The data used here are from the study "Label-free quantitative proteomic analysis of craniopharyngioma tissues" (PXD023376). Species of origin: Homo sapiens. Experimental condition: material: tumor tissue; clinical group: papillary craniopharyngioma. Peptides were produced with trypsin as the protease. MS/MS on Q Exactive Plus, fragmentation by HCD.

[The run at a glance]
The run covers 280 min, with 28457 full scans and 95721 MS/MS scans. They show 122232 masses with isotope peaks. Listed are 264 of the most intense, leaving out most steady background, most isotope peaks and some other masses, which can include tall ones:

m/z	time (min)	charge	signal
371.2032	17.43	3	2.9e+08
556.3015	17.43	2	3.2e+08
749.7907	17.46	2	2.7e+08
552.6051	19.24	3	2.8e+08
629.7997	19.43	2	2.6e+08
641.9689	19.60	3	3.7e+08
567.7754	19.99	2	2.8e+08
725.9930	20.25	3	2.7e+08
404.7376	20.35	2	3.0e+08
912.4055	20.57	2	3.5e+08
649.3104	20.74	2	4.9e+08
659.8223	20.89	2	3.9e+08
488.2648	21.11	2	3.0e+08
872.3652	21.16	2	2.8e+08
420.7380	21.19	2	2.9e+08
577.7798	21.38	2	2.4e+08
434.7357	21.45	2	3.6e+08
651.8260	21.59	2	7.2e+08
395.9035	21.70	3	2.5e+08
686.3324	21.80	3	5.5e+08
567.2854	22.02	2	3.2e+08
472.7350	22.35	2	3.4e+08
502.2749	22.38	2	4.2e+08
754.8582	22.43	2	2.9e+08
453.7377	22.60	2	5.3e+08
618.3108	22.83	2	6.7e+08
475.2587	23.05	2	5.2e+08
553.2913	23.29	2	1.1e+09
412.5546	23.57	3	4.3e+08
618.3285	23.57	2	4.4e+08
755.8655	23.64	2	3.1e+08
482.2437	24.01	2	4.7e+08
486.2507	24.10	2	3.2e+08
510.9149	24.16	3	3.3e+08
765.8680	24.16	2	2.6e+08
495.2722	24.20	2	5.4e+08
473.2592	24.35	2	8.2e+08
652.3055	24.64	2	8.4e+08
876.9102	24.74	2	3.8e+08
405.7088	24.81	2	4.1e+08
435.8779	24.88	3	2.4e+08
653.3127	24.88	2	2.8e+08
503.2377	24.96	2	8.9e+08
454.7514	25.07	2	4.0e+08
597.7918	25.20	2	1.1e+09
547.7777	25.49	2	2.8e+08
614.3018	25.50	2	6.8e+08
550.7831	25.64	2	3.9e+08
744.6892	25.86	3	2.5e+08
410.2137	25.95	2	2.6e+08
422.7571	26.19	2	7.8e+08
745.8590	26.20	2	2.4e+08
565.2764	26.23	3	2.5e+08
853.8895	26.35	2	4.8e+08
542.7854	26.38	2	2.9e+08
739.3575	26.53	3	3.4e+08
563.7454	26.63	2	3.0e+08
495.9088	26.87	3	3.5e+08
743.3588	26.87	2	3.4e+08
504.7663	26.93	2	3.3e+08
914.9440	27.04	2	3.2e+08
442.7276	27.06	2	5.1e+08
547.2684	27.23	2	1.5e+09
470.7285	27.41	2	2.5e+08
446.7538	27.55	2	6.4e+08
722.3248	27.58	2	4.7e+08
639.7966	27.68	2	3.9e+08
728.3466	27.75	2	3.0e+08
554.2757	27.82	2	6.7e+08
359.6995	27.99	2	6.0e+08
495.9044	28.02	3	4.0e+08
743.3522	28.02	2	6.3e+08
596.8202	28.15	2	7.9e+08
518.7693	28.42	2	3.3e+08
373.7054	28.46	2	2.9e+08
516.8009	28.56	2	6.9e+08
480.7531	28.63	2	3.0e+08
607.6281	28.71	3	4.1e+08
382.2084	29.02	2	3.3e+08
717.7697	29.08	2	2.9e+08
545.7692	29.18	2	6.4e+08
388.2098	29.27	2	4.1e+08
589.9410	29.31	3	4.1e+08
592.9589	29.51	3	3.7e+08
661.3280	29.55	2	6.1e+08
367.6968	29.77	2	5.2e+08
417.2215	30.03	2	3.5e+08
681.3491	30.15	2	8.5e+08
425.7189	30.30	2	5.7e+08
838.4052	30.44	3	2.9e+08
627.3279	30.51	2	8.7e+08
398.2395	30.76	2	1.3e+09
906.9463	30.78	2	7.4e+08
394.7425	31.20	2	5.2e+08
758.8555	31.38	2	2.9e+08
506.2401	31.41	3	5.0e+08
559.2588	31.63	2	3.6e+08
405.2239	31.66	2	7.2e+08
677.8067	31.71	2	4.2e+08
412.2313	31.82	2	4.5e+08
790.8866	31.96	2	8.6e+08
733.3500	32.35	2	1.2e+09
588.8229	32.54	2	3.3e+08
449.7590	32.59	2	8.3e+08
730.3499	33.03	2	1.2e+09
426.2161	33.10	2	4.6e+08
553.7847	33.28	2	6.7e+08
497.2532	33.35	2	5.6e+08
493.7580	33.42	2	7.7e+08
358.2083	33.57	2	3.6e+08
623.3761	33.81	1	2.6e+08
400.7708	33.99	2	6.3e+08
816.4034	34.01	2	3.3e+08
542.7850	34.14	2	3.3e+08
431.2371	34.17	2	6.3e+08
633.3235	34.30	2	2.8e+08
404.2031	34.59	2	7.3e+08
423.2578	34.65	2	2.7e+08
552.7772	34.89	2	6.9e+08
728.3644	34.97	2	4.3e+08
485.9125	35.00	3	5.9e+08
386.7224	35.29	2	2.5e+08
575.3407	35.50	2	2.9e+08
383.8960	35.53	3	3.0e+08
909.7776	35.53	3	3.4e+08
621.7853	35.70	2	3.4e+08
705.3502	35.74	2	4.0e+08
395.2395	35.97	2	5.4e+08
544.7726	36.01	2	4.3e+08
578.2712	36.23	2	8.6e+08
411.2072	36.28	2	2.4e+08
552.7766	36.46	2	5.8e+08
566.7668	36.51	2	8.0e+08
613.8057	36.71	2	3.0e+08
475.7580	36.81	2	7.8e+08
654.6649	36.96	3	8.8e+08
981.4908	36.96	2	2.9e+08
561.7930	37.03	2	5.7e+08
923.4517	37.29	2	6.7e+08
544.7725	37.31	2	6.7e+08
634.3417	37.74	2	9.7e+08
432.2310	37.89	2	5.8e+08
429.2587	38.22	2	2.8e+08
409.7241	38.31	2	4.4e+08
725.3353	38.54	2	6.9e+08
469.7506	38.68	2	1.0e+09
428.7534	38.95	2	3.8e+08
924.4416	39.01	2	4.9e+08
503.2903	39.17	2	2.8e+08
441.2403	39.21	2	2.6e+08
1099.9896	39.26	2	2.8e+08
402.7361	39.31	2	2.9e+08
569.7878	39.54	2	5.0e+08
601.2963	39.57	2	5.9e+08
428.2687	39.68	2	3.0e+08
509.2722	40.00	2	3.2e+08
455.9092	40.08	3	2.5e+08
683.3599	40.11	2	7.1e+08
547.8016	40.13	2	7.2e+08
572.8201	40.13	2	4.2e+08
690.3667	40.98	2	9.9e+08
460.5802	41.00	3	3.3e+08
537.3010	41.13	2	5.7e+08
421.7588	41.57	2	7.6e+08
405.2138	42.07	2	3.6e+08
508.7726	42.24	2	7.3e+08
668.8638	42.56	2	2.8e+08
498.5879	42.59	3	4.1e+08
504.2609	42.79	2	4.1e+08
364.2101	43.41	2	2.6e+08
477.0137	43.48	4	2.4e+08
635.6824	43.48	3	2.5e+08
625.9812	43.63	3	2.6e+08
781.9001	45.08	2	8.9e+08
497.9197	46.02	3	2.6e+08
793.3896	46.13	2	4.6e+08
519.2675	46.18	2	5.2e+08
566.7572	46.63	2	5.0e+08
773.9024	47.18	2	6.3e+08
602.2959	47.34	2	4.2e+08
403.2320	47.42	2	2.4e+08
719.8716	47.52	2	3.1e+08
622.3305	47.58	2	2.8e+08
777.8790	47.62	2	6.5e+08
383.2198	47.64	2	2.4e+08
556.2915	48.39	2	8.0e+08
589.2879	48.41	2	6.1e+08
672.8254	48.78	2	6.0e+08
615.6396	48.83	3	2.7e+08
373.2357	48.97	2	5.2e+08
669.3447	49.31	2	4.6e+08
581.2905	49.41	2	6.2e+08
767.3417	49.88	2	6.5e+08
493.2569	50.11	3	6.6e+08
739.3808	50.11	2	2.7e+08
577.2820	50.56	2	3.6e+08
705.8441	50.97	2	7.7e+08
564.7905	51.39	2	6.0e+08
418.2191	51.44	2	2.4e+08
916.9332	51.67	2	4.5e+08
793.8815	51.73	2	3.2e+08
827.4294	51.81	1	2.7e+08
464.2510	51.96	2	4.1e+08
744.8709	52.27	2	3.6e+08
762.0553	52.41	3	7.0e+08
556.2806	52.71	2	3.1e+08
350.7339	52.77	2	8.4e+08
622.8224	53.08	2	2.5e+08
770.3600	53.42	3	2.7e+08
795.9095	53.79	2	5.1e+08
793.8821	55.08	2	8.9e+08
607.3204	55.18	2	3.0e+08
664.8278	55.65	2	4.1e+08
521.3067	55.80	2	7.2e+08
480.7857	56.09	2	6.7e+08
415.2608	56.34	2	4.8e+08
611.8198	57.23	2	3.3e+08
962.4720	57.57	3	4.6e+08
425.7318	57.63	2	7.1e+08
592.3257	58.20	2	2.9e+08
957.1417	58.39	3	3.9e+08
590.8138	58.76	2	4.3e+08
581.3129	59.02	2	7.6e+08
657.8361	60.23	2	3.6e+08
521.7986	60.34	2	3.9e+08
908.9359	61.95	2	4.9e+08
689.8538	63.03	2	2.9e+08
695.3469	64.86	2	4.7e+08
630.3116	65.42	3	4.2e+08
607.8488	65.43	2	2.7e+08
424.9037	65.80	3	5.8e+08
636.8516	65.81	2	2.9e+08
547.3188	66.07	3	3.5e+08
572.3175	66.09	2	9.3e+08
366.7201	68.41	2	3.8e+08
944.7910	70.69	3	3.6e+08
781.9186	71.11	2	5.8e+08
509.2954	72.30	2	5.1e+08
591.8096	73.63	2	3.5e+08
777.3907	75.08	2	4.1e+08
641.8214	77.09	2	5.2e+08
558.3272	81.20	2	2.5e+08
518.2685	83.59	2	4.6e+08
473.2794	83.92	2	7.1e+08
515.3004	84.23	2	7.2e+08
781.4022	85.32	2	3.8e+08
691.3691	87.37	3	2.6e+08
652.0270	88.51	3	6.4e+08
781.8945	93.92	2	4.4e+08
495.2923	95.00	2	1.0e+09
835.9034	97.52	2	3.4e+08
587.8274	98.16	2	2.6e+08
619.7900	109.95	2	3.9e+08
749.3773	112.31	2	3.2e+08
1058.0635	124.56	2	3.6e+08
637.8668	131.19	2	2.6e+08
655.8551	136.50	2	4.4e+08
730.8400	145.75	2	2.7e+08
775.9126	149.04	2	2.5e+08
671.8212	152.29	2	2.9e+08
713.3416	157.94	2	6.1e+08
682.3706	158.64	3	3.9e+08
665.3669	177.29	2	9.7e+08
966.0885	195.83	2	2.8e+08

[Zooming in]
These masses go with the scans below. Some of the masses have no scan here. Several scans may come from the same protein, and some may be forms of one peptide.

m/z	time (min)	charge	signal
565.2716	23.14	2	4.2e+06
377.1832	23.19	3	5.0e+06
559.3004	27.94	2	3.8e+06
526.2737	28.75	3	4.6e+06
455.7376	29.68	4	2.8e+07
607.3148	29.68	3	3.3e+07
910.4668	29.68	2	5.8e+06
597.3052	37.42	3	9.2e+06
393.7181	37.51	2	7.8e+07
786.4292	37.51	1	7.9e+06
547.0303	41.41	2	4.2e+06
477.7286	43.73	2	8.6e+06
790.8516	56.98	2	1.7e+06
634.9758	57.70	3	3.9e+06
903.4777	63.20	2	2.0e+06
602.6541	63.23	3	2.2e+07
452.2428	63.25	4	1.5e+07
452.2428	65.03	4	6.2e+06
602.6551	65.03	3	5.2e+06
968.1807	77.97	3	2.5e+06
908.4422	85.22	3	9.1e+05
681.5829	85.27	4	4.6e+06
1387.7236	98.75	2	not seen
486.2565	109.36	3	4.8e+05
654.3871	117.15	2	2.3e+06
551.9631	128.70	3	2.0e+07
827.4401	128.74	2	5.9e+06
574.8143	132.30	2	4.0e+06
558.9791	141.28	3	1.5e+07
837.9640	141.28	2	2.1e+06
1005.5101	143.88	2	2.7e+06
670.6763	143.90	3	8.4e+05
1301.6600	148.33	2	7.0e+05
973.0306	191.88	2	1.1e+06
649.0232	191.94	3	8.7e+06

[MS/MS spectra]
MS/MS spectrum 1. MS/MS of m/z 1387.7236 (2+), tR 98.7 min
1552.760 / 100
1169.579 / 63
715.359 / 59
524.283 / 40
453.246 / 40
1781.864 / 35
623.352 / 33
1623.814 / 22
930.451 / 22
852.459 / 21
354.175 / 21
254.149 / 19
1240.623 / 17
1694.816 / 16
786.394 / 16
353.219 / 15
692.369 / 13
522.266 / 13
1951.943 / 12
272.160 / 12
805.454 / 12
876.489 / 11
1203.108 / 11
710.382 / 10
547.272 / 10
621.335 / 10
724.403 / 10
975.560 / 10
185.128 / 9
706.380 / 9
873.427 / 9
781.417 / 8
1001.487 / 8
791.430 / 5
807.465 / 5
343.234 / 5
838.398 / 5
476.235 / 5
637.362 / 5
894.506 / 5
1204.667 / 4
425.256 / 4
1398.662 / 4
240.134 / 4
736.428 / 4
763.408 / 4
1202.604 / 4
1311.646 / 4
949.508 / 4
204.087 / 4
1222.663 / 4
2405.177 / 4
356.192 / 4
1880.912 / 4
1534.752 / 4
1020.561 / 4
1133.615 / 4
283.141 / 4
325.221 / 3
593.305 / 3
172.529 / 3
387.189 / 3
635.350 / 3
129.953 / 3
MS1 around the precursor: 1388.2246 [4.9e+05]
What each peak is:
m/z 476.235: y4
m/z 547.272: y5
m/z 715.359: y7
m/z 786.394: y8
m/z 873.427: y9
m/z 930.451: y10
m/z 1001.487: y11
m/z 1169.579: y13
m/z 1240.623: y14
m/z 1311.646: y15
m/z 1398.662: y16
m/z 1552.760: y18
m/z 1623.814: y19
m/z 1694.816: y20
m/z 1781.864: y21
m/z 1880.912: y22
m/z 1951.943: y23
m/z 1202.604: y29++
m/z 185.128: b2
m/z 272.160: b3
m/z 724.403: b9
m/z 894.506: b11
m/z 1222.663: b15
m/z 387.189: y3-H2O
m/z 1534.752: y18-H2O
m/z 254.149: b3-H2O
m/z 353.219: b4-H2O
m/z 635.350: b8-H2O
m/z 706.380: b9-H2O
m/z 805.454: b10-H2O
m/z 876.489: b11-H2O
m/z 975.560: b12-H2O
m/z 1133.615: b14-H2O
m/z 1204.667: b15-H2O
m/z 240.134: int(AAP)
m/z 283.141: int(PAGG)
m/z 354.175: int(PAGGA)
m/z 453.246: int(PAGGAV)
m/z 1203.108: y29++ M+1
Putative peptide: LASVPAGGAVAVSAAPGSAAPAAGSAPAAAEEK
How sure: near certain

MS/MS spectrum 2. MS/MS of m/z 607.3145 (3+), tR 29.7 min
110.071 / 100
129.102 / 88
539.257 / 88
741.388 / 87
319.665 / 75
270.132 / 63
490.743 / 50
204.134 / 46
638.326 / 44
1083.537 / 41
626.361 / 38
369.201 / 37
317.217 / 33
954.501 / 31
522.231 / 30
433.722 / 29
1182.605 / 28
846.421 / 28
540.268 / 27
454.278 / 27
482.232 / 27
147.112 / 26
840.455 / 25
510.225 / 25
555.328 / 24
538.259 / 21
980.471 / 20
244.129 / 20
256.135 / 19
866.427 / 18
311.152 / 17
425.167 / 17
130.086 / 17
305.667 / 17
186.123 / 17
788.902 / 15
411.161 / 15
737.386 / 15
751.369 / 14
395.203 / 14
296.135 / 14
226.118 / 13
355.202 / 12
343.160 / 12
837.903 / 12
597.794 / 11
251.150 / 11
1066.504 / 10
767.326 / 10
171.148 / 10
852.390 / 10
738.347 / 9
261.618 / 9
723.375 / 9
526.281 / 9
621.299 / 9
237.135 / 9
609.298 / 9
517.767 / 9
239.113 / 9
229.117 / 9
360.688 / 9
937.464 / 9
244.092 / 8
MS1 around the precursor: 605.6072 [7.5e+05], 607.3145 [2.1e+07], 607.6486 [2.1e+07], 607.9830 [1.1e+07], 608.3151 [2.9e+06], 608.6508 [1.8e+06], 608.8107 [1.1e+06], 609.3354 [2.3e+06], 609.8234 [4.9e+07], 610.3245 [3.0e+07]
What each peak is:
m/z 147.112: y1
m/z 204.134: y2
m/z 317.217: y3
m/z 454.278: y4
m/z 555.328: y5
m/z 626.361: y6
m/z 741.388: y7
m/z 840.455: y8
m/z 954.501: y9
m/z 1083.537: y10
m/z 1182.605: y11
m/z 788.902: y15++
m/z 846.421: y16++
m/z 244.129: b2
m/z 539.257: b5
m/z 270.132: b5++
m/z 638.326: b6
m/z 319.665: b6++
m/z 737.386: b7
m/z 369.201: b7++
m/z 866.427: b8
m/z 433.722: b8++
m/z 980.471: b9
m/z 490.743: b9++
m/z 597.794: b11++
m/z 129.102: y1-H2O
m/z 130.086: y1-NH3
m/z 186.123: y2-H2O
m/z 723.375: y7-H2O
m/z 937.464: y9-NH3
m/z 1066.504: y10-NH3
m/z 837.903: y16-NH3++
m/z 226.118: b2-H2O
m/z 522.231: b5-NH3
m/z 261.618: b5-NH3++
m/z 621.299: b6-NH3
m/z 311.152: b6-NH3++
m/z 360.688: b7-NH3++
m/z 482.232: b9-NH3++
m/z 229.117: int(VE)
m/z 237.135: int(HV)
m/z 239.113: int(TH)
m/z 244.092: int(EN)
m/z 251.150: int(HI)
m/z 296.135: int(GTH)
m/z 343.160: int(VEN)
m/z 395.203: int(GTHV)
m/z 411.161: int(DGTH)
m/z 110.071: imm. H
Putative peptide: KDGTHVVENVDATHIGK
How sure: near certain

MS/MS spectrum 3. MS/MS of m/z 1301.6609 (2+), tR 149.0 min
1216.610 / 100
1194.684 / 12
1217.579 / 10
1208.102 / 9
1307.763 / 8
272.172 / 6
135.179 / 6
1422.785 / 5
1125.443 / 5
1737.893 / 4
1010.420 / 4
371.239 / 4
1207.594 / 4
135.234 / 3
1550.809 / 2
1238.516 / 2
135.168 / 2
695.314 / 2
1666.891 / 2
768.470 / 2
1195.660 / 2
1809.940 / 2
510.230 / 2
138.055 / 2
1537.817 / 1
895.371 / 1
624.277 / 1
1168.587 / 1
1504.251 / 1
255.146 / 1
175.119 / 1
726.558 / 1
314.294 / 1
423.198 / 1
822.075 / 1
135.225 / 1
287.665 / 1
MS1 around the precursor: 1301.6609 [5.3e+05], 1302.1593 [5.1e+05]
What each peak is:
m/z 175.119: y1
m/z 272.172: y2
m/z 371.239: y3
m/z 768.470: y7
m/z 1194.684: y11
m/z 1307.763: y12
m/z 1422.785: y13
m/z 1537.817: y14
m/z 1737.893: y16
m/z 1216.610: y23++
m/z 255.146: y2-NH3
m/z 1207.594: y23-H2O++
m/z 1208.102: y23-NH3++
m/z 423.198: int(PPNN)
m/z 510.230: int(PPNNS)
Putative peptide: AVPPNNSNAAEDDLPTVELQGVVPR
How sure: very likely

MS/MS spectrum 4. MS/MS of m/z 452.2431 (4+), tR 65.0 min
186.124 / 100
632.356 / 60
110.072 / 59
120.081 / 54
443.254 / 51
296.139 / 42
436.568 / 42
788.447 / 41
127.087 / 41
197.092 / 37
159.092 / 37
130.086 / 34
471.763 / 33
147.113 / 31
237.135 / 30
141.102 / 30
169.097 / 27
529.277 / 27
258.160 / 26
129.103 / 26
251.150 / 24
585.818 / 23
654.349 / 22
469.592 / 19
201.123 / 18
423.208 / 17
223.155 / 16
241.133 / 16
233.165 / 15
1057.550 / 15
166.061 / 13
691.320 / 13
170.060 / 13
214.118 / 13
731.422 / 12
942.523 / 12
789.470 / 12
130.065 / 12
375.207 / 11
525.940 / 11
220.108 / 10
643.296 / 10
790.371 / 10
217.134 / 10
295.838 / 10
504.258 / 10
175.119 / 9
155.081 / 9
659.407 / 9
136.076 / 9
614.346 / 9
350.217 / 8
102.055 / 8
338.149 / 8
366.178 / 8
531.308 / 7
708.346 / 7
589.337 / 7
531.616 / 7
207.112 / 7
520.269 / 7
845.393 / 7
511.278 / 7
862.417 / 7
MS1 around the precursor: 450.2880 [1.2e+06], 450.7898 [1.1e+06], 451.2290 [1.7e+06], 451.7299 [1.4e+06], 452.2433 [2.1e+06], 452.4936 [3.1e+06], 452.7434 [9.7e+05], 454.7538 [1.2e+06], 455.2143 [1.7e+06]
What each peak is:
m/z 147.113: y1
m/z 375.207: y3
m/z 531.308: y4
m/z 632.356: y5
m/z 731.422: y6
m/z 788.447: y7
m/z 443.254: y8++
m/z 295.838: y8+++
m/z 942.523: y9
m/z 471.763: y9++
m/z 1057.550: y10
m/z 529.277: y10++
m/z 585.818: y11++
m/z 654.349: y12++
m/z 436.568: y12+++
m/z 469.592: y13+++
m/z 531.616: y14+++
m/z 214.118: b2
m/z 129.103: y1-H2O
m/z 130.086: y1-NH3
m/z 614.346: y5-H2O
m/z 520.269: y10-H2O++
m/z 197.092: b2-NH3
m/z 186.124: a2
m/z 127.087: int(GP-CO)
m/z 155.081: int(GP)
m/z 201.123: int(VT)
m/z 223.155: int(HL-CO)
m/z 237.135: int(VH)
m/z 251.150: int(HL)
m/z 350.217: int(VHL)
m/z 366.178: int(HLD)
m/z 110.072: imm. H
m/z 159.092: imm. W
Putative peptide: NVWVHLDGPGVTRPMK
How sure: near certain

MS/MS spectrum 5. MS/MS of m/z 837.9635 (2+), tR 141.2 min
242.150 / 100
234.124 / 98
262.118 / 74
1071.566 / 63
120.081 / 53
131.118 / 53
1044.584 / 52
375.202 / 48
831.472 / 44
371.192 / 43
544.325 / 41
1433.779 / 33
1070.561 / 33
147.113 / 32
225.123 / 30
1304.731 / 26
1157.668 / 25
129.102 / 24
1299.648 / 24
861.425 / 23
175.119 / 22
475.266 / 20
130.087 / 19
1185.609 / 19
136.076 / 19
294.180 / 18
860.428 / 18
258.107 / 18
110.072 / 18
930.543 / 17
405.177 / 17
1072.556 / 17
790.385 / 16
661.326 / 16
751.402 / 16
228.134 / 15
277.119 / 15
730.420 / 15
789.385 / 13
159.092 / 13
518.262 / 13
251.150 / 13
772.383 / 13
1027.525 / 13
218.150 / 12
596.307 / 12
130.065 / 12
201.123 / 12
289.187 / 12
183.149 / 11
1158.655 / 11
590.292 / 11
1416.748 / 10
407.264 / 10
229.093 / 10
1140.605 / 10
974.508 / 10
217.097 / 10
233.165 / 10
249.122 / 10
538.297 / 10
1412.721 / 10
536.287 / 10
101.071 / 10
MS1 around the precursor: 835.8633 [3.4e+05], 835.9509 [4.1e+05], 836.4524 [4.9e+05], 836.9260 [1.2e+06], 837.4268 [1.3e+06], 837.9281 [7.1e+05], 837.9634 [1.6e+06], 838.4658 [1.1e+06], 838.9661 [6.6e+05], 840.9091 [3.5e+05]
What each peak is:
m/z 147.113: y1
m/z 294.180: y2
m/z 407.264: y3
m/z 544.325: y4
m/z 730.420: y6
m/z 831.472: y7
m/z 930.543: y8
m/z 1044.584: y9
m/z 1157.668: y10
m/z 1304.731: y11
m/z 1433.779: y12
m/z 242.150: b2
m/z 371.192: b3
m/z 518.262: b4
m/z 129.102: y1-H2O
m/z 130.087: y1-NH3
m/z 1416.748: y12-NH3
m/z 225.123: b2-NH3
m/z 375.202: int(FLN)
m/z 405.177: int(QEF)
m/z 101.071: imm. Q
m/z 110.072: imm. H
m/z 120.081: imm. F
Putative peptide: LQEFLNVTSVHLFK
How sure: near certain

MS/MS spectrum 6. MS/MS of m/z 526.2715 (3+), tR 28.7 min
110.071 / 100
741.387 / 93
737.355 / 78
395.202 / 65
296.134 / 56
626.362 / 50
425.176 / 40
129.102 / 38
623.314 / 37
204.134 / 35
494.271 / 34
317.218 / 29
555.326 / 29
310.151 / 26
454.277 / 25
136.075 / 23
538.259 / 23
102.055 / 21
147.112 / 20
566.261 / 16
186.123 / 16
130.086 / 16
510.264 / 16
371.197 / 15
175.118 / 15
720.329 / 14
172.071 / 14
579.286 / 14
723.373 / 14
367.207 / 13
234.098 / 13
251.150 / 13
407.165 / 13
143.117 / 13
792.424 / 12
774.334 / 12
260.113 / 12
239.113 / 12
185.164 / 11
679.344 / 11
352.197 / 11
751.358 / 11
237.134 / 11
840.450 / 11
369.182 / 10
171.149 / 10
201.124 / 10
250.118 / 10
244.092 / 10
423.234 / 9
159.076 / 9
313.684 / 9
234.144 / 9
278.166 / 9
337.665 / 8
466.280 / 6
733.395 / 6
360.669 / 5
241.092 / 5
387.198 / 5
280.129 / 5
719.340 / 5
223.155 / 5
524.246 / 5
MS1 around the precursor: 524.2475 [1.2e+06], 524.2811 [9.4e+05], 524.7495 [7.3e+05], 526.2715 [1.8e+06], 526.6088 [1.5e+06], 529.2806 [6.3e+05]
Relative to scan 2, this peptide measures about 243.13 Da lighter. Shared peaks include that scan's y1, y2, y3, y4, y5, y6, y7 and y8. Shifted by that mass, divided by the ion's charge: that scan's b5 to 296.134 (b3 here), b6 to 395.202 (b4 here), b9 to 737.355 (b7 here), b9++ to 369.182 (b7++ here).
What each peak is:
m/z 147.112: y1
m/z 204.134: y2
m/z 317.218: y3
m/z 454.277: y4
m/z 555.326: y5
m/z 278.166: y5++
m/z 626.362: y6
m/z 313.684: y6++
m/z 741.387: y7
m/z 371.197: y7++
m/z 840.450: y8
m/z 159.076: b2
m/z 296.134: b3
m/z 395.202: b4
m/z 494.271: b5
m/z 623.314: b6
m/z 737.355: b7
m/z 369.182: b7++
m/z 129.102: y1-H2O
m/z 130.086: y1-NH3
m/z 186.123: y2-H2O
m/z 723.373: y7-H2O
m/z 719.340: b7-H2O
m/z 720.329: b7-NH3
m/z 360.669: b7-NH3++
m/z 367.207: a4
m/z 466.280: a5
m/z 223.155: int(HI-CO)
m/z 237.134: int(HV)
m/z 239.113: int(TH)
m/z 244.092: int(EN)
m/z 251.150: int(HI)
m/z 310.151: int(ATH)
m/z 352.197: int(THI)
m/z 423.234: int(ATHI)
m/z 425.176: int(DATH)
m/z 102.055: imm. E
m/z 110.071: imm. H
Putative peptide: GTHVVENVDATHIGK
How sure: near certain

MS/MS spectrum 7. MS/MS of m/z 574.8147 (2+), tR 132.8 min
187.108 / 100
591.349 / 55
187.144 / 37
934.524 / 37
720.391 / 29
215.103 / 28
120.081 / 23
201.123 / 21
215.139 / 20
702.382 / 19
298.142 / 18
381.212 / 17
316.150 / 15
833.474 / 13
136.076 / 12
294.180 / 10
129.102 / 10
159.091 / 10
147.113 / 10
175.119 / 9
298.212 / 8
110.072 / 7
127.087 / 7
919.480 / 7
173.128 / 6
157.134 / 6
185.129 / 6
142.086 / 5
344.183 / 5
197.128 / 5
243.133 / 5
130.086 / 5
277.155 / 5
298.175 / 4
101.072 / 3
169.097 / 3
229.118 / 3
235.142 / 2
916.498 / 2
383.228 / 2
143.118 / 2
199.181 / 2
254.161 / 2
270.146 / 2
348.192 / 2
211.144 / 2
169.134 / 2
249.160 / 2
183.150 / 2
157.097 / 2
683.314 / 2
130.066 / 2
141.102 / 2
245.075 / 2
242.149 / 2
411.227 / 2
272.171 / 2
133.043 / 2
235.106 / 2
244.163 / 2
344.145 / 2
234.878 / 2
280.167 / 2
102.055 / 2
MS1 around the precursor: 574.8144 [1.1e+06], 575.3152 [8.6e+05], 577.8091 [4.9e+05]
What each peak is:
m/z 147.113: y1
m/z 294.180: y2
m/z 381.212: y3
m/z 591.349: y5
m/z 720.391: y6
m/z 833.474: y7
m/z 934.524: y8
m/z 215.103: b2
m/z 316.150: b3
m/z 129.102: y1-H2O
m/z 130.086: y1-NH3
m/z 277.155: y2-NH3
m/z 702.382: y6-H2O
m/z 298.142: b3-H2O
m/z 411.227: b4-H2O
m/z 187.108: a2
m/z 173.128: int(VT-CO)
m/z 183.150: int(PL-CO)
m/z 187.144: int(TL-CO)
m/z 197.128: int(TL-H2O)
m/z 201.123: int(VT)
m/z 211.144: int(PL)
m/z 215.139: int(TL)
m/z 235.106: int(SF)
m/z 243.133: int(LE)
m/z 280.167: int(PLS-H2O)
m/z 298.175: int(PLS)
m/z 344.183: int(TLE)
m/z 348.192: int(LSF)
m/z 102.055: imm. E
m/z 120.081: imm. F
Putative peptide: DVTLEPLSFK
How sure: near certain

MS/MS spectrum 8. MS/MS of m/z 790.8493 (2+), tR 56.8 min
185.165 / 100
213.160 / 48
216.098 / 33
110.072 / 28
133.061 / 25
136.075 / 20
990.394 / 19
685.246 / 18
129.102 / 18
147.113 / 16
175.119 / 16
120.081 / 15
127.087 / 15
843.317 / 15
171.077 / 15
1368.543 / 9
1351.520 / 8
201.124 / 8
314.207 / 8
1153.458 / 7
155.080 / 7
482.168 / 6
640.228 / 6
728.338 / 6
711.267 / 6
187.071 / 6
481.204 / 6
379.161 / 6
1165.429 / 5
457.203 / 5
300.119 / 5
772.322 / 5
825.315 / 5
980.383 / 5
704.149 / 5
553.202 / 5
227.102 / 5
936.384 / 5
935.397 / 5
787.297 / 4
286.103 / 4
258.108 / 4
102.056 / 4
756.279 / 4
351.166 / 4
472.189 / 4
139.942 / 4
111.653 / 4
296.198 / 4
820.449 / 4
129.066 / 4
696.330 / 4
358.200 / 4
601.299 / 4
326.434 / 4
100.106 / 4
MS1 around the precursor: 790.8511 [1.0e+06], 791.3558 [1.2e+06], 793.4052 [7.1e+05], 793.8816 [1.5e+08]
What each peak is:
m/z 133.061: y1
m/z 685.246: y6
m/z 756.279: y7
m/z 843.317: y8
m/z 990.394: y9
m/z 1153.458: y10
m/z 1368.543: y12
m/z 213.160: b2
m/z 314.207: b3
m/z 187.071: y2-NH3
m/z 825.315: y8-H2O
m/z 1351.520: y12-NH3
m/z 296.198: b3-H2O
m/z 185.165: a2
m/z 201.124: int(VT)
m/z 216.098: int(TN)
m/z 379.161: int(TNY)
m/z 110.072: imm. H
m/z 120.081: imm. F
m/z 136.075: imm. Y
Putative peptide: IVTNYFSAHDNDAN
How sure: near certain

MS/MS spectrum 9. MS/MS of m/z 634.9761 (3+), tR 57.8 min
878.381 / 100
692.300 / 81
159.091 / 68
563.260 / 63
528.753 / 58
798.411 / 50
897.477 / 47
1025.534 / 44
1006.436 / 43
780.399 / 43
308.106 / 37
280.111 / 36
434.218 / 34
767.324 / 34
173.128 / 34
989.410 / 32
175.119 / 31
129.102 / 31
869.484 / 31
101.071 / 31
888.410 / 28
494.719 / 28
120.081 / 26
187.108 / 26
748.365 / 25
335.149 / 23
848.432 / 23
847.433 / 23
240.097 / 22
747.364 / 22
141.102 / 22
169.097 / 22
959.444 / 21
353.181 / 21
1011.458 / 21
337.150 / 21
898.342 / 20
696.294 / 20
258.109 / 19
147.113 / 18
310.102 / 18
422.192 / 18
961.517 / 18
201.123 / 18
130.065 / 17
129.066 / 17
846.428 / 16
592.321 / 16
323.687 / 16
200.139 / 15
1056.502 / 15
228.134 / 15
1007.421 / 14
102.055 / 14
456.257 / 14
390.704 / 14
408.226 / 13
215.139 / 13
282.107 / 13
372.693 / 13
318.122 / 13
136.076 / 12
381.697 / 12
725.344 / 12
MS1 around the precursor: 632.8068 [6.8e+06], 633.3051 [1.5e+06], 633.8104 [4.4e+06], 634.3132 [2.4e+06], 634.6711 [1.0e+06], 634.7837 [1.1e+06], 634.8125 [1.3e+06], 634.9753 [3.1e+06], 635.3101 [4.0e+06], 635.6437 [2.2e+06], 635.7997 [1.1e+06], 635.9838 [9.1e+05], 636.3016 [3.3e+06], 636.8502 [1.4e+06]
What each peak is:
m/z 175.119: y1
m/z 335.149: y2
m/z 434.218: y3
m/z 563.260: y4
m/z 692.300: y5
m/z 878.381: y6
m/z 1006.436: y7
m/z 798.411: b7
m/z 897.477: b8
m/z 1025.534: b9
m/z 318.122: y2-NH3
m/z 989.410: y7-NH3
m/z 494.719: y7-H2O++
m/z 592.321: b5-H2O
m/z 780.399: b7-H2O
m/z 390.704: b7-H2O++
m/z 102.055: a1
m/z 215.139: a2
m/z 869.484: a8
m/z 173.128: int(TV-CO)
m/z 200.139: int(VQ-CO)
m/z 201.123: int(TV)
m/z 228.134: int(VQ)
m/z 101.071: imm. Q
m/z 159.091: imm. W
Putative peptide: EIRPNSTVQWEEVC[+57.0215]R
How sure: near certain

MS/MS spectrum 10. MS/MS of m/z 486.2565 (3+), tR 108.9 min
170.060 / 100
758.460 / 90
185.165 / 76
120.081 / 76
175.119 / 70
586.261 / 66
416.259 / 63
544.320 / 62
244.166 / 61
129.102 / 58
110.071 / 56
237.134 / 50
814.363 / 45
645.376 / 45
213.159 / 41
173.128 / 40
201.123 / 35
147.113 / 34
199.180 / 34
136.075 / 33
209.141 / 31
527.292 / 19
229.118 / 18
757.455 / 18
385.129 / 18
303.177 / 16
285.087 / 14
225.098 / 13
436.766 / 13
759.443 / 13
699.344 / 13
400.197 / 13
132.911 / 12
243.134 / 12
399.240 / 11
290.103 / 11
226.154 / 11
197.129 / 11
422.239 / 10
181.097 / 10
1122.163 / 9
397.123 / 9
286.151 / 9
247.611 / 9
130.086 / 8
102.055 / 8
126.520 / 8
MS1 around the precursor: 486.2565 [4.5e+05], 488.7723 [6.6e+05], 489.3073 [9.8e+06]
What each peak is:
m/z 175.119: y1
m/z 303.177: y2
m/z 416.259: y3
m/z 544.320: y4
m/z 237.134: b2
m/z 400.197: b3
m/z 586.261: b5
m/z 699.344: b6
m/z 814.363: b7
m/z 286.151: y2-NH3
m/z 527.292: y4-NH3
m/z 209.141: a2
m/z 102.055: imm. E
m/z 110.071: imm. H
m/z 136.075: imm. Y
Putative peptide: HVYGELDVQIQR
How sure: near certain

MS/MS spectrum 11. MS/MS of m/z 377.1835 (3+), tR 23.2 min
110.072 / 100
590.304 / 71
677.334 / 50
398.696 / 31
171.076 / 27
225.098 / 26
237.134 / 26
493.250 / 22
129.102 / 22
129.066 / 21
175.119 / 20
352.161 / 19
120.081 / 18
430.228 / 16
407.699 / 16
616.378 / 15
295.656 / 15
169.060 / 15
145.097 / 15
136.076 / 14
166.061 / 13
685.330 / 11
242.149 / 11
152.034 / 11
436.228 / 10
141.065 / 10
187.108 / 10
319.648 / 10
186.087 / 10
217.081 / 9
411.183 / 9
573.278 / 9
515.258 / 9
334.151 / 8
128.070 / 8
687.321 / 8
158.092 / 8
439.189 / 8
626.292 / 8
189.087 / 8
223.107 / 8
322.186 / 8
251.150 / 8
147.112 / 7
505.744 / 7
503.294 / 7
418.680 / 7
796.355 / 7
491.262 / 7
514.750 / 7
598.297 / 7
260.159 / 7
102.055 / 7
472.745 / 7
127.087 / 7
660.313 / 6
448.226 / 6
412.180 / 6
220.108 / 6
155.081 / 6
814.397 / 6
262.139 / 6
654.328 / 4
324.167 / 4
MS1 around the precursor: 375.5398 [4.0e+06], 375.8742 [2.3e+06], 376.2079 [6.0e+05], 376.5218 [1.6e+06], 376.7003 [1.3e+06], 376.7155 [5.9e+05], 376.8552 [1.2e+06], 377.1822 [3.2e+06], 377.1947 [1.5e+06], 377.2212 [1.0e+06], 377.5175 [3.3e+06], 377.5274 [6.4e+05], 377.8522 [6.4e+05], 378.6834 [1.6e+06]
What each peak is:
m/z 175.119: y1
m/z 322.186: y2
m/z 436.228: y3
m/z 493.250: y4
m/z 590.304: y5
m/z 295.656: y5++
m/z 677.334: y6
m/z 814.397: y7
m/z 407.699: y7++
m/z 514.750: y9++
m/z 217.081: b2
m/z 158.092: y1-NH3
m/z 573.278: y5-NH3
m/z 660.313: y6-NH3
m/z 398.696: y7-H2O++
m/z 448.226: y8-H2O++
m/z 505.744: y9-H2O++
m/z 189.087: a2
m/z 127.087: int(PG-CO)
m/z 155.081: int(PG)
m/z 225.098: int(HS)
m/z 237.134: int(VH)
m/z 324.167: int(VHS)
m/z 352.161: int(DVH)
m/z 110.072: imm. H
m/z 120.081: imm. F
Putative peptide: TDVHSPGNFR
How sure: near certain

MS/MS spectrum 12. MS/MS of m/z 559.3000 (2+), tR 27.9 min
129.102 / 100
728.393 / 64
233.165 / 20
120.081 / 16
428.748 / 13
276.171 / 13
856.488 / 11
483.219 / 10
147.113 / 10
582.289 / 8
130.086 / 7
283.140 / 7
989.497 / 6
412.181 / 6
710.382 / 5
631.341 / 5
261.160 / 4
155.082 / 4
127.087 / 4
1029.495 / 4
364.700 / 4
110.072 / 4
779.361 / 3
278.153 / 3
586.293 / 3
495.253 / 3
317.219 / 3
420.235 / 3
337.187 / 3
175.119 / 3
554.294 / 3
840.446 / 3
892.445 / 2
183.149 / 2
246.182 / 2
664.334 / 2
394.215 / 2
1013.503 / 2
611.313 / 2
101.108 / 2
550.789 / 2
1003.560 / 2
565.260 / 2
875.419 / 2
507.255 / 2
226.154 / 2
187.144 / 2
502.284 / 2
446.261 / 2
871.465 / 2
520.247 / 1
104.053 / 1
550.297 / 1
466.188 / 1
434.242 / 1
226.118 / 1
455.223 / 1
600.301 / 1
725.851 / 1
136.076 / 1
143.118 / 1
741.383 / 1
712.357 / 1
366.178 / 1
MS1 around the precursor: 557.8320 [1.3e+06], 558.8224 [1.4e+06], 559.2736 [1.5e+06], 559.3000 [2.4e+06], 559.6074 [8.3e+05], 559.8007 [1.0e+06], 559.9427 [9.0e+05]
What each peak is:
m/z 147.113: y1
m/z 278.153: y2
m/z 434.242: y4
m/z 664.334: y6
m/z 779.361: y7
m/z 892.445: y8
m/z 989.497: y9
m/z 495.253: y9++
m/z 226.154: b2
m/z 741.383: b7
m/z 840.446: b8
m/z 129.102: y1-H2O
m/z 130.086: y1-NH3
m/z 875.419: y8-NH3
m/z 101.108: a1
m/z 550.297: prec-H2O++
m/z 550.789: prec-NH3++
m/z 104.053: imm. M
Putative peptide: KPLN[+0.9840]TEGVMK
How sure: very likely

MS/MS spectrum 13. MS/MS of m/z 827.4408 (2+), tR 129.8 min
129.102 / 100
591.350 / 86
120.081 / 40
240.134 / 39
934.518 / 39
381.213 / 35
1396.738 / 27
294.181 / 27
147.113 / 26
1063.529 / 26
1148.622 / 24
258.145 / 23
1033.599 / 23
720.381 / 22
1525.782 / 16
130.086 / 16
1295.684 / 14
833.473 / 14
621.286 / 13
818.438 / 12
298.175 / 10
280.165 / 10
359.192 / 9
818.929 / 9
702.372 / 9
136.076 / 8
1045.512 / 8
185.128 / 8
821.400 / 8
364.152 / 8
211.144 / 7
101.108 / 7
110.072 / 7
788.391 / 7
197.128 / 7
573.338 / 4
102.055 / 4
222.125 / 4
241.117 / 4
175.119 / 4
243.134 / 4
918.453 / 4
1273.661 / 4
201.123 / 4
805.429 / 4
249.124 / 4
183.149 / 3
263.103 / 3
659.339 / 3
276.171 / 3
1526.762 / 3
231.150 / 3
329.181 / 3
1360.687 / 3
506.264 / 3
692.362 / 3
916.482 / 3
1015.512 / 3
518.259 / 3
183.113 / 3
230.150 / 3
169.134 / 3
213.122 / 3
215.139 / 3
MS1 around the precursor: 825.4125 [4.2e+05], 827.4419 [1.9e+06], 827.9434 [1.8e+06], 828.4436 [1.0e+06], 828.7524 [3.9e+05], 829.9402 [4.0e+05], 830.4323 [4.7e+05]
Relative to scan 7, this peptide measures about 505.25 Da heavier. Recurring here: scan 7's y1, y2, y3, y5, y6, y7 and y8. Shifted by that mass: that scan's b3 to 821.400 (b7 here).
What each peak is:
m/z 147.113: y1
m/z 294.181: y2
m/z 381.213: y3
m/z 591.350: y5
m/z 720.381: y6
m/z 833.473: y7
m/z 934.518: y8
m/z 1033.599: y9
m/z 1148.622: y10
m/z 1295.684: y11
m/z 1396.738: y12
m/z 1525.782: y13
m/z 258.145: b2
m/z 359.192: b3
m/z 506.264: b4
m/z 621.286: b5
m/z 821.400: b7
m/z 1063.529: b9
m/z 1273.661: b11
m/z 1360.687: b12
m/z 129.102: y1-H2O
m/z 130.086: y1-NH3
m/z 276.171: y2-H2O
m/z 573.338: y5-H2O
m/z 702.372: y6-H2O
m/z 240.134: b2-H2O
m/z 241.117: b2-NH3
m/z 916.482: b8-H2O
m/z 1045.512: b9-H2O
m/z 101.108: a1
m/z 230.150: a2
m/z 818.438: prec-H2O++
m/z 818.929: prec-NH3++
m/z 183.113: int(VT-H2O)
m/z 183.149: int(PL-CO)
m/z 197.128: int(TL-H2O)
m/z 201.123: int(VT)
m/z 211.144: int(PL)
m/z 215.139: int(TL)
m/z 243.134: int(LE)
m/z 249.124: int(TF)
m/z 263.103: int(FD)
m/z 280.165: int(PLS-H2O)
m/z 298.175: int(PLS)
m/z 364.152: int(TFD)
m/z 102.055: imm. E
m/z 120.081: imm. F
Putative peptide: KETFDVTLEPLSFK
How sure: near certain

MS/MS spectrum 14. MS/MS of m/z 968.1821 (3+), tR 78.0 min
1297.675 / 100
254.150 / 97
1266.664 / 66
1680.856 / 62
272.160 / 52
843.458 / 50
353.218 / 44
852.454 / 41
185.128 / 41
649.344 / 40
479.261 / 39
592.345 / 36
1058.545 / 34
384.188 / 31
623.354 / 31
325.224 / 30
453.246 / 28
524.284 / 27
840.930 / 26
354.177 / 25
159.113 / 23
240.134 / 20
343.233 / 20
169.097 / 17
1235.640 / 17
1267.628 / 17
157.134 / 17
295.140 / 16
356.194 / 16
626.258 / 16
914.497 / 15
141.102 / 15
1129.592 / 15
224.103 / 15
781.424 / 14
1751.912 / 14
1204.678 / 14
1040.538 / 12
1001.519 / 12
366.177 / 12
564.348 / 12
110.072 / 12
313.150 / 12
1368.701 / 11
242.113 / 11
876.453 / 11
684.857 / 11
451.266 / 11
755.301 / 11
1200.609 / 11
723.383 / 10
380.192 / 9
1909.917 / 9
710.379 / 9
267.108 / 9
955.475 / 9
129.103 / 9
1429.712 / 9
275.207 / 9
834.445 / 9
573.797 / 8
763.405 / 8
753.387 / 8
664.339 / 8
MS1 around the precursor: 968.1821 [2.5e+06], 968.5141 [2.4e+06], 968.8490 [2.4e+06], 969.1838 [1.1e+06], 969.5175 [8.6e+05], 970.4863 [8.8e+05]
Relative to scan 1, the neutral mass is about 128.09 Da heavier. Recurring here: scan 1's b2 and b3. Shifted by that mass: scan 1's y7 to 843.458 (y8 here), y8 to 914.497 (y9 here), y9 to 1001.519 (y10 here), y10 to 1058.545 (y11 here), y11 to 1129.592 (y12 here).
What each peak is:
m/z 275.207: y2
m/z 843.458: y8
m/z 914.497: y9
m/z 1001.519: y10
m/z 1058.545: y11
m/z 1129.592: y12
m/z 1200.609: y13
m/z 1297.675: y14
m/z 649.344: y14++
m/z 1368.701: y15
m/z 684.857: y15++
m/z 1680.856: y19
m/z 840.930: y19++
m/z 1751.912: y20
m/z 876.453: y20++
m/z 955.475: y22++
m/z 1040.538: y24++
m/z 1266.664: y30++
m/z 185.128: b2
m/z 272.160: b3
m/z 129.103: y1-H2O
m/z 254.150: b3-H2O
m/z 353.218: b4-H2O
m/z 1204.678: b15-H2O
m/z 157.134: a2
m/z 141.102: int(PA-CO)
m/z 169.097: int(PA)
m/z 224.103: int(PGS-H2O)
m/z 240.134: int(AAP)
m/z 242.113: int(PGS)
m/z 313.150: int(APGS)
m/z 354.177: int(PAGGA)
m/z 384.188: int(PGSAA)
m/z 453.246: int(PAGGAV)
Putative peptide: LASVPAGGAVAVSAAPGSAAPAAGSAPAAAEEKK
How sure: very likely

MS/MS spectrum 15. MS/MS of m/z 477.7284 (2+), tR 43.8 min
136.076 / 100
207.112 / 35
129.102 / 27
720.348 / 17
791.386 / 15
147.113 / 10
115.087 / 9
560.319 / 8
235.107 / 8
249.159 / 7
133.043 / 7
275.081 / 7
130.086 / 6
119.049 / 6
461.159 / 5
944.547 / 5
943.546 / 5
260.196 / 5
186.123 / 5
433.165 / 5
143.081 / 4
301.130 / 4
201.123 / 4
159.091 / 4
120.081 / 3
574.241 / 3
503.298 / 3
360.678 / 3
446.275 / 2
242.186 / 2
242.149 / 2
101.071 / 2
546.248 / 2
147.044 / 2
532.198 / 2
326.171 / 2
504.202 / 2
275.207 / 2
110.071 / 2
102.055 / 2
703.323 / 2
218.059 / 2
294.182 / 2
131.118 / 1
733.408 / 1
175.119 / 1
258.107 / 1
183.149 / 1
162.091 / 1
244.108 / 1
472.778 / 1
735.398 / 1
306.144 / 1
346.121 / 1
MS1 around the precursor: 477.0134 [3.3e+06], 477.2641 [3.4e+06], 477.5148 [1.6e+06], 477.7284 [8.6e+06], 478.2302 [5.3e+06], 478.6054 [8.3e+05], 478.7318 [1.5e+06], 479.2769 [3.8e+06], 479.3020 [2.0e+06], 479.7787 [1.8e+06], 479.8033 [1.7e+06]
What each peak is:
m/z 147.113: y1
m/z 260.196: y2
m/z 446.275: y3
m/z 503.298: y4
m/z 560.319: y5
m/z 720.348: y6
m/z 360.678: y6++
m/z 791.386: y7
m/z 235.107: b2
m/z 129.102: y1-H2O
m/z 130.086: y1-NH3
m/z 242.186: y2-H2O
m/z 703.323: y6-NH3
m/z 207.112: a2
m/z 218.059: int(C[+57.0215]G)
m/z 244.108: int(GW)
m/z 275.081: int(C[+57.0215]GG)
m/z 301.130: int(GGW)
m/z 461.159: int(C[+57.0215]GGW)
m/z 133.043: imm. C(cam)
m/z 136.076: imm. Y
m/z 159.091: imm. W
Putative peptide: YAC[+57.0215]GGWLK
How sure: likely
Other candidates: YAC[+57.0215]GGWIK [long shot]
The sequence fits with Ile and with Leu.

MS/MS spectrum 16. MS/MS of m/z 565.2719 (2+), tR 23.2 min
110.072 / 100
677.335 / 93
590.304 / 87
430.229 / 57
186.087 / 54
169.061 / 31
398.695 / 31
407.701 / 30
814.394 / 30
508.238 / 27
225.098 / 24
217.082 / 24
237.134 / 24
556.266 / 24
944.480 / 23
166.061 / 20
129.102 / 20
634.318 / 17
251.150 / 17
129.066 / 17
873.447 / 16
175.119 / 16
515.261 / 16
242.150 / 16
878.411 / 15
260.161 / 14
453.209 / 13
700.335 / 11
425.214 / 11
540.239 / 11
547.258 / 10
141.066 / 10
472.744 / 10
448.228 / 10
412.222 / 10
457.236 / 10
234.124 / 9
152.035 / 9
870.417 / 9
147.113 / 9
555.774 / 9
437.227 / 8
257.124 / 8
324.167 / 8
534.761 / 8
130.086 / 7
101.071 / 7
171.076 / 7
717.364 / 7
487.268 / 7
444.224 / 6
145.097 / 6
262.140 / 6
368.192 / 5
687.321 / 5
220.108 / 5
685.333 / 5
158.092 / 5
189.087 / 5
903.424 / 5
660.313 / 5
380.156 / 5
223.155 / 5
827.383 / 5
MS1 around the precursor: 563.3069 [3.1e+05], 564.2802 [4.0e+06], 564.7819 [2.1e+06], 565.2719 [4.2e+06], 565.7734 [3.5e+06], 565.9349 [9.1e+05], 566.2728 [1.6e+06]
Same neutral mass as scan 11, at another charge and at about the same time. Shared peaks include that scan's b2, y1, y5, y6, y7 and y7++.
What each peak is:
m/z 175.119: y1
m/z 590.304: y5
m/z 677.335: y6
m/z 814.394: y7
m/z 407.701: y7++
m/z 457.236: y8++
m/z 217.082: b2
m/z 453.209: b4
m/z 540.239: b5
m/z 158.092: y1-NH3
m/z 660.313: y6-NH3
m/z 398.695: y7-H2O++
m/z 448.228: y8-H2O++
m/z 189.087: a2
m/z 425.214: a4
m/z 556.266: prec-H2O++
m/z 225.098: int(HS)
m/z 237.134: int(VH)
m/z 324.167: int(VHS)
m/z 110.072: imm. H
Putative peptide: TDVHSPGNFR
How sure: near certain

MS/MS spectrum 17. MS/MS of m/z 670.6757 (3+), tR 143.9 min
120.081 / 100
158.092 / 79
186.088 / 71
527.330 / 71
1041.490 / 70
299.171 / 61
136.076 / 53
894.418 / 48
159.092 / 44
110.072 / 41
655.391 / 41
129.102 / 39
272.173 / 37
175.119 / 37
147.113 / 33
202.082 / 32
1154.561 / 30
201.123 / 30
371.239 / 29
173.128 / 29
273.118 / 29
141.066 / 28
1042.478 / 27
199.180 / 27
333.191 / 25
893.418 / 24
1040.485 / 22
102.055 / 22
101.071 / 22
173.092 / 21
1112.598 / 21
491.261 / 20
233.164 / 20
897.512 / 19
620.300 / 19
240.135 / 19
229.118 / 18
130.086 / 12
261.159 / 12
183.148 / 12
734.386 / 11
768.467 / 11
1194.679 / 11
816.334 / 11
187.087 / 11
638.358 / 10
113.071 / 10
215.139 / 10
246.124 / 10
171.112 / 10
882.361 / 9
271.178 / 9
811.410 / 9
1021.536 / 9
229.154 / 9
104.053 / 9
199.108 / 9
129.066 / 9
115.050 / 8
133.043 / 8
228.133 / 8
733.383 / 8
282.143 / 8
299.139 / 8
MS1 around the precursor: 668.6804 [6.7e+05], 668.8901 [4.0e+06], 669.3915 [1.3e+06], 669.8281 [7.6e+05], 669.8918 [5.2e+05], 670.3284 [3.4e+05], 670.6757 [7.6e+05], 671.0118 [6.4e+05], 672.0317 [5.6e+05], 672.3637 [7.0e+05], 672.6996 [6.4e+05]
Relative to scan 3, the neutral mass is about 592.30 Da lighter. The peaks in common include scan 3's y1, y2, y3, y7 and y11.
What each peak is:
m/z 175.119: y1
m/z 272.173: y2
m/z 371.239: y3
m/z 527.330: y5
m/z 655.391: y6
m/z 768.467: y7
m/z 897.512: y8
m/z 1194.679: y11
m/z 202.082: b2
m/z 273.118: b3
m/z 816.334: b8
m/z 158.092: y1-NH3
m/z 638.358: y6-NH3
m/z 299.171: int(LQG)
m/z 101.071: imm. Q
m/z 102.055: imm. E
Putative peptide: SNAAEDDLPTVELQGVVPR
How sure: near certain

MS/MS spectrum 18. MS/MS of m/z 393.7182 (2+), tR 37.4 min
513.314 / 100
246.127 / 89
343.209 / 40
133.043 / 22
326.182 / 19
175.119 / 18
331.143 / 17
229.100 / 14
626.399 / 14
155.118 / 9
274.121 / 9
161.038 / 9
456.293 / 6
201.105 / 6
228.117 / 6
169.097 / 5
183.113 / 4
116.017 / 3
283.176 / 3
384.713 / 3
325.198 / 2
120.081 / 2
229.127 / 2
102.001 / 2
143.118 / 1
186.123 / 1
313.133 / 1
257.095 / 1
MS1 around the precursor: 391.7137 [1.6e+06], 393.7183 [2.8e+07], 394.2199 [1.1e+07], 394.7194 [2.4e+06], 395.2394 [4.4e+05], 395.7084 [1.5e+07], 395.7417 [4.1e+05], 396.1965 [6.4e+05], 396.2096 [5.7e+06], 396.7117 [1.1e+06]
What each peak is:
m/z 175.119: y1
m/z 343.209: y3
m/z 456.293: y4
m/z 513.314: y5
m/z 626.399: y6
m/z 274.121: b2
m/z 331.143: b3
m/z 229.127: y2-NH3
m/z 325.198: y3-H2O
m/z 326.182: y3-NH3
m/z 313.133: b3-H2O
m/z 133.043: a1
m/z 246.127: a2
m/z 384.713: prec-H2O++
m/z 169.097: int(PA)
Putative peptide: C[+57.0215]LGIPAR
How sure: near certain

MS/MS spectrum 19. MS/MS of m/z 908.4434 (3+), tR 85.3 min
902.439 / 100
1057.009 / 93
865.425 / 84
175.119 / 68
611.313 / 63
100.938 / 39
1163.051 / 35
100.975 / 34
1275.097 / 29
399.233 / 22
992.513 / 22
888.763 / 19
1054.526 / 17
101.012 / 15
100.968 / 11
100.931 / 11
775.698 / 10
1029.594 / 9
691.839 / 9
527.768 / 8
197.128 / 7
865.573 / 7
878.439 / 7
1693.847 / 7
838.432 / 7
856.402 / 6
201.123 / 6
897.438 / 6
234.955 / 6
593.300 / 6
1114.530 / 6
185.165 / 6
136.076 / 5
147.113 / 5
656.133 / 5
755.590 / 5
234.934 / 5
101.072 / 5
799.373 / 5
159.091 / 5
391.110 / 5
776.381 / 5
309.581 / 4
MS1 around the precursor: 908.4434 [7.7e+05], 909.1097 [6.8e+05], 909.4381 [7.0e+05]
What each peak is:
m/z 175.119: y1
m/z 838.432: y7
m/z 691.839: y11++
m/z 1057.009: y17++
m/z 1114.530: y18++
m/z 1163.051: y19++
m/z 775.698: y19+++
m/z 865.425: y21+++
m/z 399.233: b3
m/z 611.313: b5
m/z 1275.097: b21++
m/z 593.300: b5-H2O
m/z 776.381: b13-H2O++
m/z 856.402: b14-H2O++
m/z 902.439: prec-H2O+++
m/z 201.123: int(TV)
m/z 101.072: imm. Q
m/z 159.091: imm. W
Putative peptide: EIRPN[+0.9840]STVQWEEVC[+57.0215]RPWVSGHR
How sure: very likely

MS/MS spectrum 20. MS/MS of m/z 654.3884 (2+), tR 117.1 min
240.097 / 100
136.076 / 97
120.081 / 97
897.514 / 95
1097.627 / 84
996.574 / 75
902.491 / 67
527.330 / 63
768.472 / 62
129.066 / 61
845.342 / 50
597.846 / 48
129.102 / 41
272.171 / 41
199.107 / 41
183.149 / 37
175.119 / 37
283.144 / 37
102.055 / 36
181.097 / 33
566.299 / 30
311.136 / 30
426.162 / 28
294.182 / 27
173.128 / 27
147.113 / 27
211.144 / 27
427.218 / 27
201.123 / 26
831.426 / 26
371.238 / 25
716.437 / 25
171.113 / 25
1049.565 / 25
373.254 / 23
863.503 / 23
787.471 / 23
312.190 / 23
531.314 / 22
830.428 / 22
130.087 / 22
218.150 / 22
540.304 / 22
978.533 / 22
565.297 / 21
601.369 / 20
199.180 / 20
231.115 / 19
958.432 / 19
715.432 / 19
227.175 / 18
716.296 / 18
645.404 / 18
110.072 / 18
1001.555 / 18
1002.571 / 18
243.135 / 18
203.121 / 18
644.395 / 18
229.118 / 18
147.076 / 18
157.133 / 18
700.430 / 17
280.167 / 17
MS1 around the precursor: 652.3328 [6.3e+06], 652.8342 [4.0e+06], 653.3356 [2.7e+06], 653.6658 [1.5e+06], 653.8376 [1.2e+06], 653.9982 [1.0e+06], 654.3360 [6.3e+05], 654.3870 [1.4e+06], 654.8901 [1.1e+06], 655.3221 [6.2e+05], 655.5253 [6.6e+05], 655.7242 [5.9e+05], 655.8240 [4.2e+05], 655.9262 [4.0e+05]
Compared with scan 17, this peptide measures about 702.24 Da lighter. Recurring here: that scan's y1, y2, y3, y5, y7 and y8.
What each peak is:
m/z 175.119: y1
m/z 272.171: y2
m/z 371.238: y3
m/z 527.330: y5
m/z 768.472: y7
m/z 897.514: y8
m/z 996.574: y9
m/z 1097.627: y10
m/z 597.846: y11++
m/z 211.144: b2
m/z 312.190: b3
m/z 540.304: b5
m/z 294.182: b3-H2O
m/z 183.149: a2
m/z 427.218: int(PTVE)
m/z 102.055: imm. E
Putative peptide: LPTVELQGVVPR
How sure: near certain

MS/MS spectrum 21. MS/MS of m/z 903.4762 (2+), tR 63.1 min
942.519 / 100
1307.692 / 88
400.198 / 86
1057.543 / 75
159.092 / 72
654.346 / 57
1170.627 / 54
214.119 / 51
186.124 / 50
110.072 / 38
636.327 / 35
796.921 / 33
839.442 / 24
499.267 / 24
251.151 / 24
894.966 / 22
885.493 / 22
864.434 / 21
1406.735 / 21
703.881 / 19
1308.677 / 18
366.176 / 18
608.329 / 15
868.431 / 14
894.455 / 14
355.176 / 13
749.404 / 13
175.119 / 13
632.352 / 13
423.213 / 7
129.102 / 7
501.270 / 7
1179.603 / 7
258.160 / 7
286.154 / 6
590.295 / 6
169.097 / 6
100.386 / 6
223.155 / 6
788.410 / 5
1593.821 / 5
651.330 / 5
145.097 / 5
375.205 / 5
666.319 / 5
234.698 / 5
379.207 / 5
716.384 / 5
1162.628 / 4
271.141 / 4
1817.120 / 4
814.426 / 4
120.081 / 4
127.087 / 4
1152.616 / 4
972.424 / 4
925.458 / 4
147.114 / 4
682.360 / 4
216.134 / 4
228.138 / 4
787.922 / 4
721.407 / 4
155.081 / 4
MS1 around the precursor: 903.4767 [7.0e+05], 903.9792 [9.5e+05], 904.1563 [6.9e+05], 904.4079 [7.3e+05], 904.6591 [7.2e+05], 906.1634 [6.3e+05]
Same neutral mass as scan 4, at another charge, but 2 min earlier. The peaks in common include scan 4's b2, y1, y3, y5, y9, y10 and y12++.
What each peak is:
m/z 147.114: y1
m/z 375.205: y3
m/z 632.352: y5
m/z 885.493: y8
m/z 942.519: y9
m/z 1057.543: y10
m/z 1170.627: y11
m/z 1307.692: y12
m/z 654.346: y12++
m/z 1406.735: y13
m/z 703.881: y13++
m/z 796.921: y14++
m/z 214.119: b2
m/z 400.198: b3
m/z 499.267: b4
m/z 636.327: b5
m/z 749.404: b6
m/z 864.434: b7
m/z 716.384: b13++
m/z 129.102: y1-H2O
m/z 1152.616: y11-H2O
m/z 787.922: y14-H2O++
m/z 788.410: y14-NH3++
m/z 186.124: a2
m/z 608.329: a5
m/z 894.966: prec-NH3++
m/z 127.087: int(GP-CO)
m/z 155.081: int(GP)
m/z 223.155: int(HL-CO)
m/z 251.151: int(HL)
m/z 258.160: int(VW-CO)
m/z 286.154: int(VW)
m/z 366.176: int(HLD)
m/z 423.213: int(WVH)
m/z 110.072: imm. H
m/z 159.092: imm. W
Putative peptide: NVWVHLDGPGVTRPMK
How sure: near certain

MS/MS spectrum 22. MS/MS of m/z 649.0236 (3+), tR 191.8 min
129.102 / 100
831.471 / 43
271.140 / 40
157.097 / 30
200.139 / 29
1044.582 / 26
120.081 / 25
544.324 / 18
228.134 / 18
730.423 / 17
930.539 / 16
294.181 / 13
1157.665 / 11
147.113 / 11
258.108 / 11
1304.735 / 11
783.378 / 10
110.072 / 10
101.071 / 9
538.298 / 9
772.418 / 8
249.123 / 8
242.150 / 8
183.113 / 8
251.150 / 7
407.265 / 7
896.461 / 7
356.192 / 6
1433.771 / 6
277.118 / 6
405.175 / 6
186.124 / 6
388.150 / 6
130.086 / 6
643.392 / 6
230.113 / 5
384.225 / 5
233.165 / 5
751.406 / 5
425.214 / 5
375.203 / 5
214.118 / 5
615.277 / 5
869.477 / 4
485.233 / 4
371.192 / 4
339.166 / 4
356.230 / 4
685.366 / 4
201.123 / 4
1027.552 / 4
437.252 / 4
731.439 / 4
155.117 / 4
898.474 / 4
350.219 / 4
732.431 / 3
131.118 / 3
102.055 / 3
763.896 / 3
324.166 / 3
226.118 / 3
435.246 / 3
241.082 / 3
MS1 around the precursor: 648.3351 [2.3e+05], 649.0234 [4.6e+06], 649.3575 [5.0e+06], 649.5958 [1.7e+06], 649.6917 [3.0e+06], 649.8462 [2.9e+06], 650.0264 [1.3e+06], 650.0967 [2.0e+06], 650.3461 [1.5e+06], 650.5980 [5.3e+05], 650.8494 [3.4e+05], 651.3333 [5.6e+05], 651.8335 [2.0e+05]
Relative to scan 5, the neutral mass is about 270.14 Da heavier. Shared peaks include that scan's y4, y6, y7, y8, y9, y10, y11 and y12.
What each peak is:
m/z 147.113: y1
m/z 294.181: y2
m/z 407.265: y3
m/z 544.324: y4
m/z 643.392: y5
m/z 730.423: y6
m/z 831.471: y7
m/z 930.539: y8
m/z 1044.582: y9
m/z 1157.665: y10
m/z 1304.735: y11
m/z 1433.771: y12
m/z 157.097: b2
m/z 271.140: b3
m/z 384.225: b4
m/z 130.086: y1-NH3
m/z 1027.552: y9-NH3
m/z 772.418: y13-H2O++
m/z 129.102: a2
m/z 356.230: a4
m/z 183.113: int(VT-H2O)
m/z 186.124: int(VN-CO)
m/z 200.139: int(NL-CO)
m/z 201.123: int(VT)
m/z 214.118: int(VN)
m/z 228.134: int(NL)
m/z 230.113: int(QE-CO)
m/z 242.150: int(LQ)
m/z 249.123: int(EF-CO)
m/z 251.150: int(HL)
m/z 258.108: int(QE)
m/z 277.118: int(EF)
m/z 324.166: int(SVH)
m/z 350.219: int(VHL)
m/z 356.192: int(NLQ)
m/z 371.192: int(LQE)
m/z 375.203: int(FLN)
m/z 405.175: int(QEF)
m/z 425.214: int(TSVH)
m/z 437.252: int(SVHL)
m/z 485.233: int(NLQE)
m/z 101.071: imm. Q
m/z 102.055: imm. E
m/z 110.072: imm. H
m/z 120.081: imm. F
Putative peptide: GVNLQEFLNVTSVHLFK
How sure: near certain

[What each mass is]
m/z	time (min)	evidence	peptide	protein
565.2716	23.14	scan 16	TDVHSPGNFR	MME
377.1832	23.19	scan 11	TDVHSPGNFR	MME
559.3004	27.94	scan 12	KPLN[+0.9840]TEGVMK	F13A1
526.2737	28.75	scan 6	GTHVVENVDATHIGK	F13A1
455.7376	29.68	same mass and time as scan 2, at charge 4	KDGTHVVENVDATHIGK	F13A1
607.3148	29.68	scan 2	KDGTHVVENVDATHIGK	F13A1
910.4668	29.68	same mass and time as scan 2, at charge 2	KDGTHVVENVDATHIGK	F13A1
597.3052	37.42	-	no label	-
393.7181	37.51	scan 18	C[+57.0215]LGIPAR	F13A1 (or a close relative)
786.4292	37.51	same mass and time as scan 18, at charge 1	C[+57.0215]LGIPAR	F13A1 (or a close relative)
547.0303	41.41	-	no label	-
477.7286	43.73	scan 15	YAC[+57.0215]GGWLK (I or L uncertain)	MME (or a close relative)
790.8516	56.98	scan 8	IVTNYFSAHDNDAN	F13A1
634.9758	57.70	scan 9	EIRPNSTVQWEEVC[+57.0215]R	F13A1
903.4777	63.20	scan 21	NVWVHLDGPGVTRPMK	F13A1
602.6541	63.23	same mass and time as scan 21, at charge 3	NVWVHLDGPGVTRPMK	F13A1
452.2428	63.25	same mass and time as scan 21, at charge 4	NVWVHLDGPGVTRPMK	F13A1
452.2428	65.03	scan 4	NVWVHLDGPGVTRPMK	F13A1
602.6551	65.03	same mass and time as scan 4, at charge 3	NVWVHLDGPGVTRPMK	F13A1
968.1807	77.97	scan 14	LASVPAGGAVAVSAAPGSAAPAAGSAPAAAEEKK	RPLP2
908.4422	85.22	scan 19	EIRPN[+0.9840]STVQWEEVC[+57.0215]RPWVSGHR	F13A1
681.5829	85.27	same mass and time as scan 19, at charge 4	EIRPN[+0.9840]STVQWEEVC[+57.0215]RPWVSGHR	F13A1
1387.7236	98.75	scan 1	LASVPAGGAVAVSAAPGSAAPAAGSAPAAAEEK	RPLP2
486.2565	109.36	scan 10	HVYGELDVQIQR	F13A1
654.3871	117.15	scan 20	LPTVELQGVVPR	F13A1
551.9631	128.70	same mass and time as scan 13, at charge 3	KETFDVTLEPLSFK	F13A1
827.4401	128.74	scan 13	KETFDVTLEPLSFK	F13A1
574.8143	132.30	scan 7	DVTLEPLSFK	F13A1
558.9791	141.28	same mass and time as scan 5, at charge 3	LQEFLNVTSVHLFK	F13A1
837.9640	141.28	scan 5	LQEFLNVTSVHLFK	F13A1
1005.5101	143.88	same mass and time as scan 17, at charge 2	SNAAEDDLPTVELQGVVPR	F13A1
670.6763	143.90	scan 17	SNAAEDDLPTVELQGVVPR	F13A1
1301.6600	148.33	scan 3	AVPPNNSNAAEDDLPTVELQGVVPR	F13A1
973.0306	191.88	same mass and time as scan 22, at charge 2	GVNLQEFLNVTSVHLFK	F13A1
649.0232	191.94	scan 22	GVNLQEFLNVTSVHLFK	F13A1

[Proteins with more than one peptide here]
- Scans 1 and 14: 2 peptides of Large ribosomal subunit protein P2 (RPLP2, P05387). These scans cover residues 62-95 of its 115 residues.
- Scans 2, 3, 4, 5, 6, 7, 8, 9, 10, 12, 13, 17, 18, 19, 20, 21 and 22: 16 peptides of Coagulation factor XIII A chain (F13A1, P00488). These scans cover residues 14-55, 328-348, 447-463, 505-514, 571-584, 663-678, 683-704 and 717-728 of its 732 residues. 1 of the peptides could also come from a close relative.
- Scans 11, 15 and 16: 2 peptides of Neprilysin (MME, P08473). These scans cover residues 86-93 and 709-718 of its 750 residues. 1 of the peptides could also come from a close relative.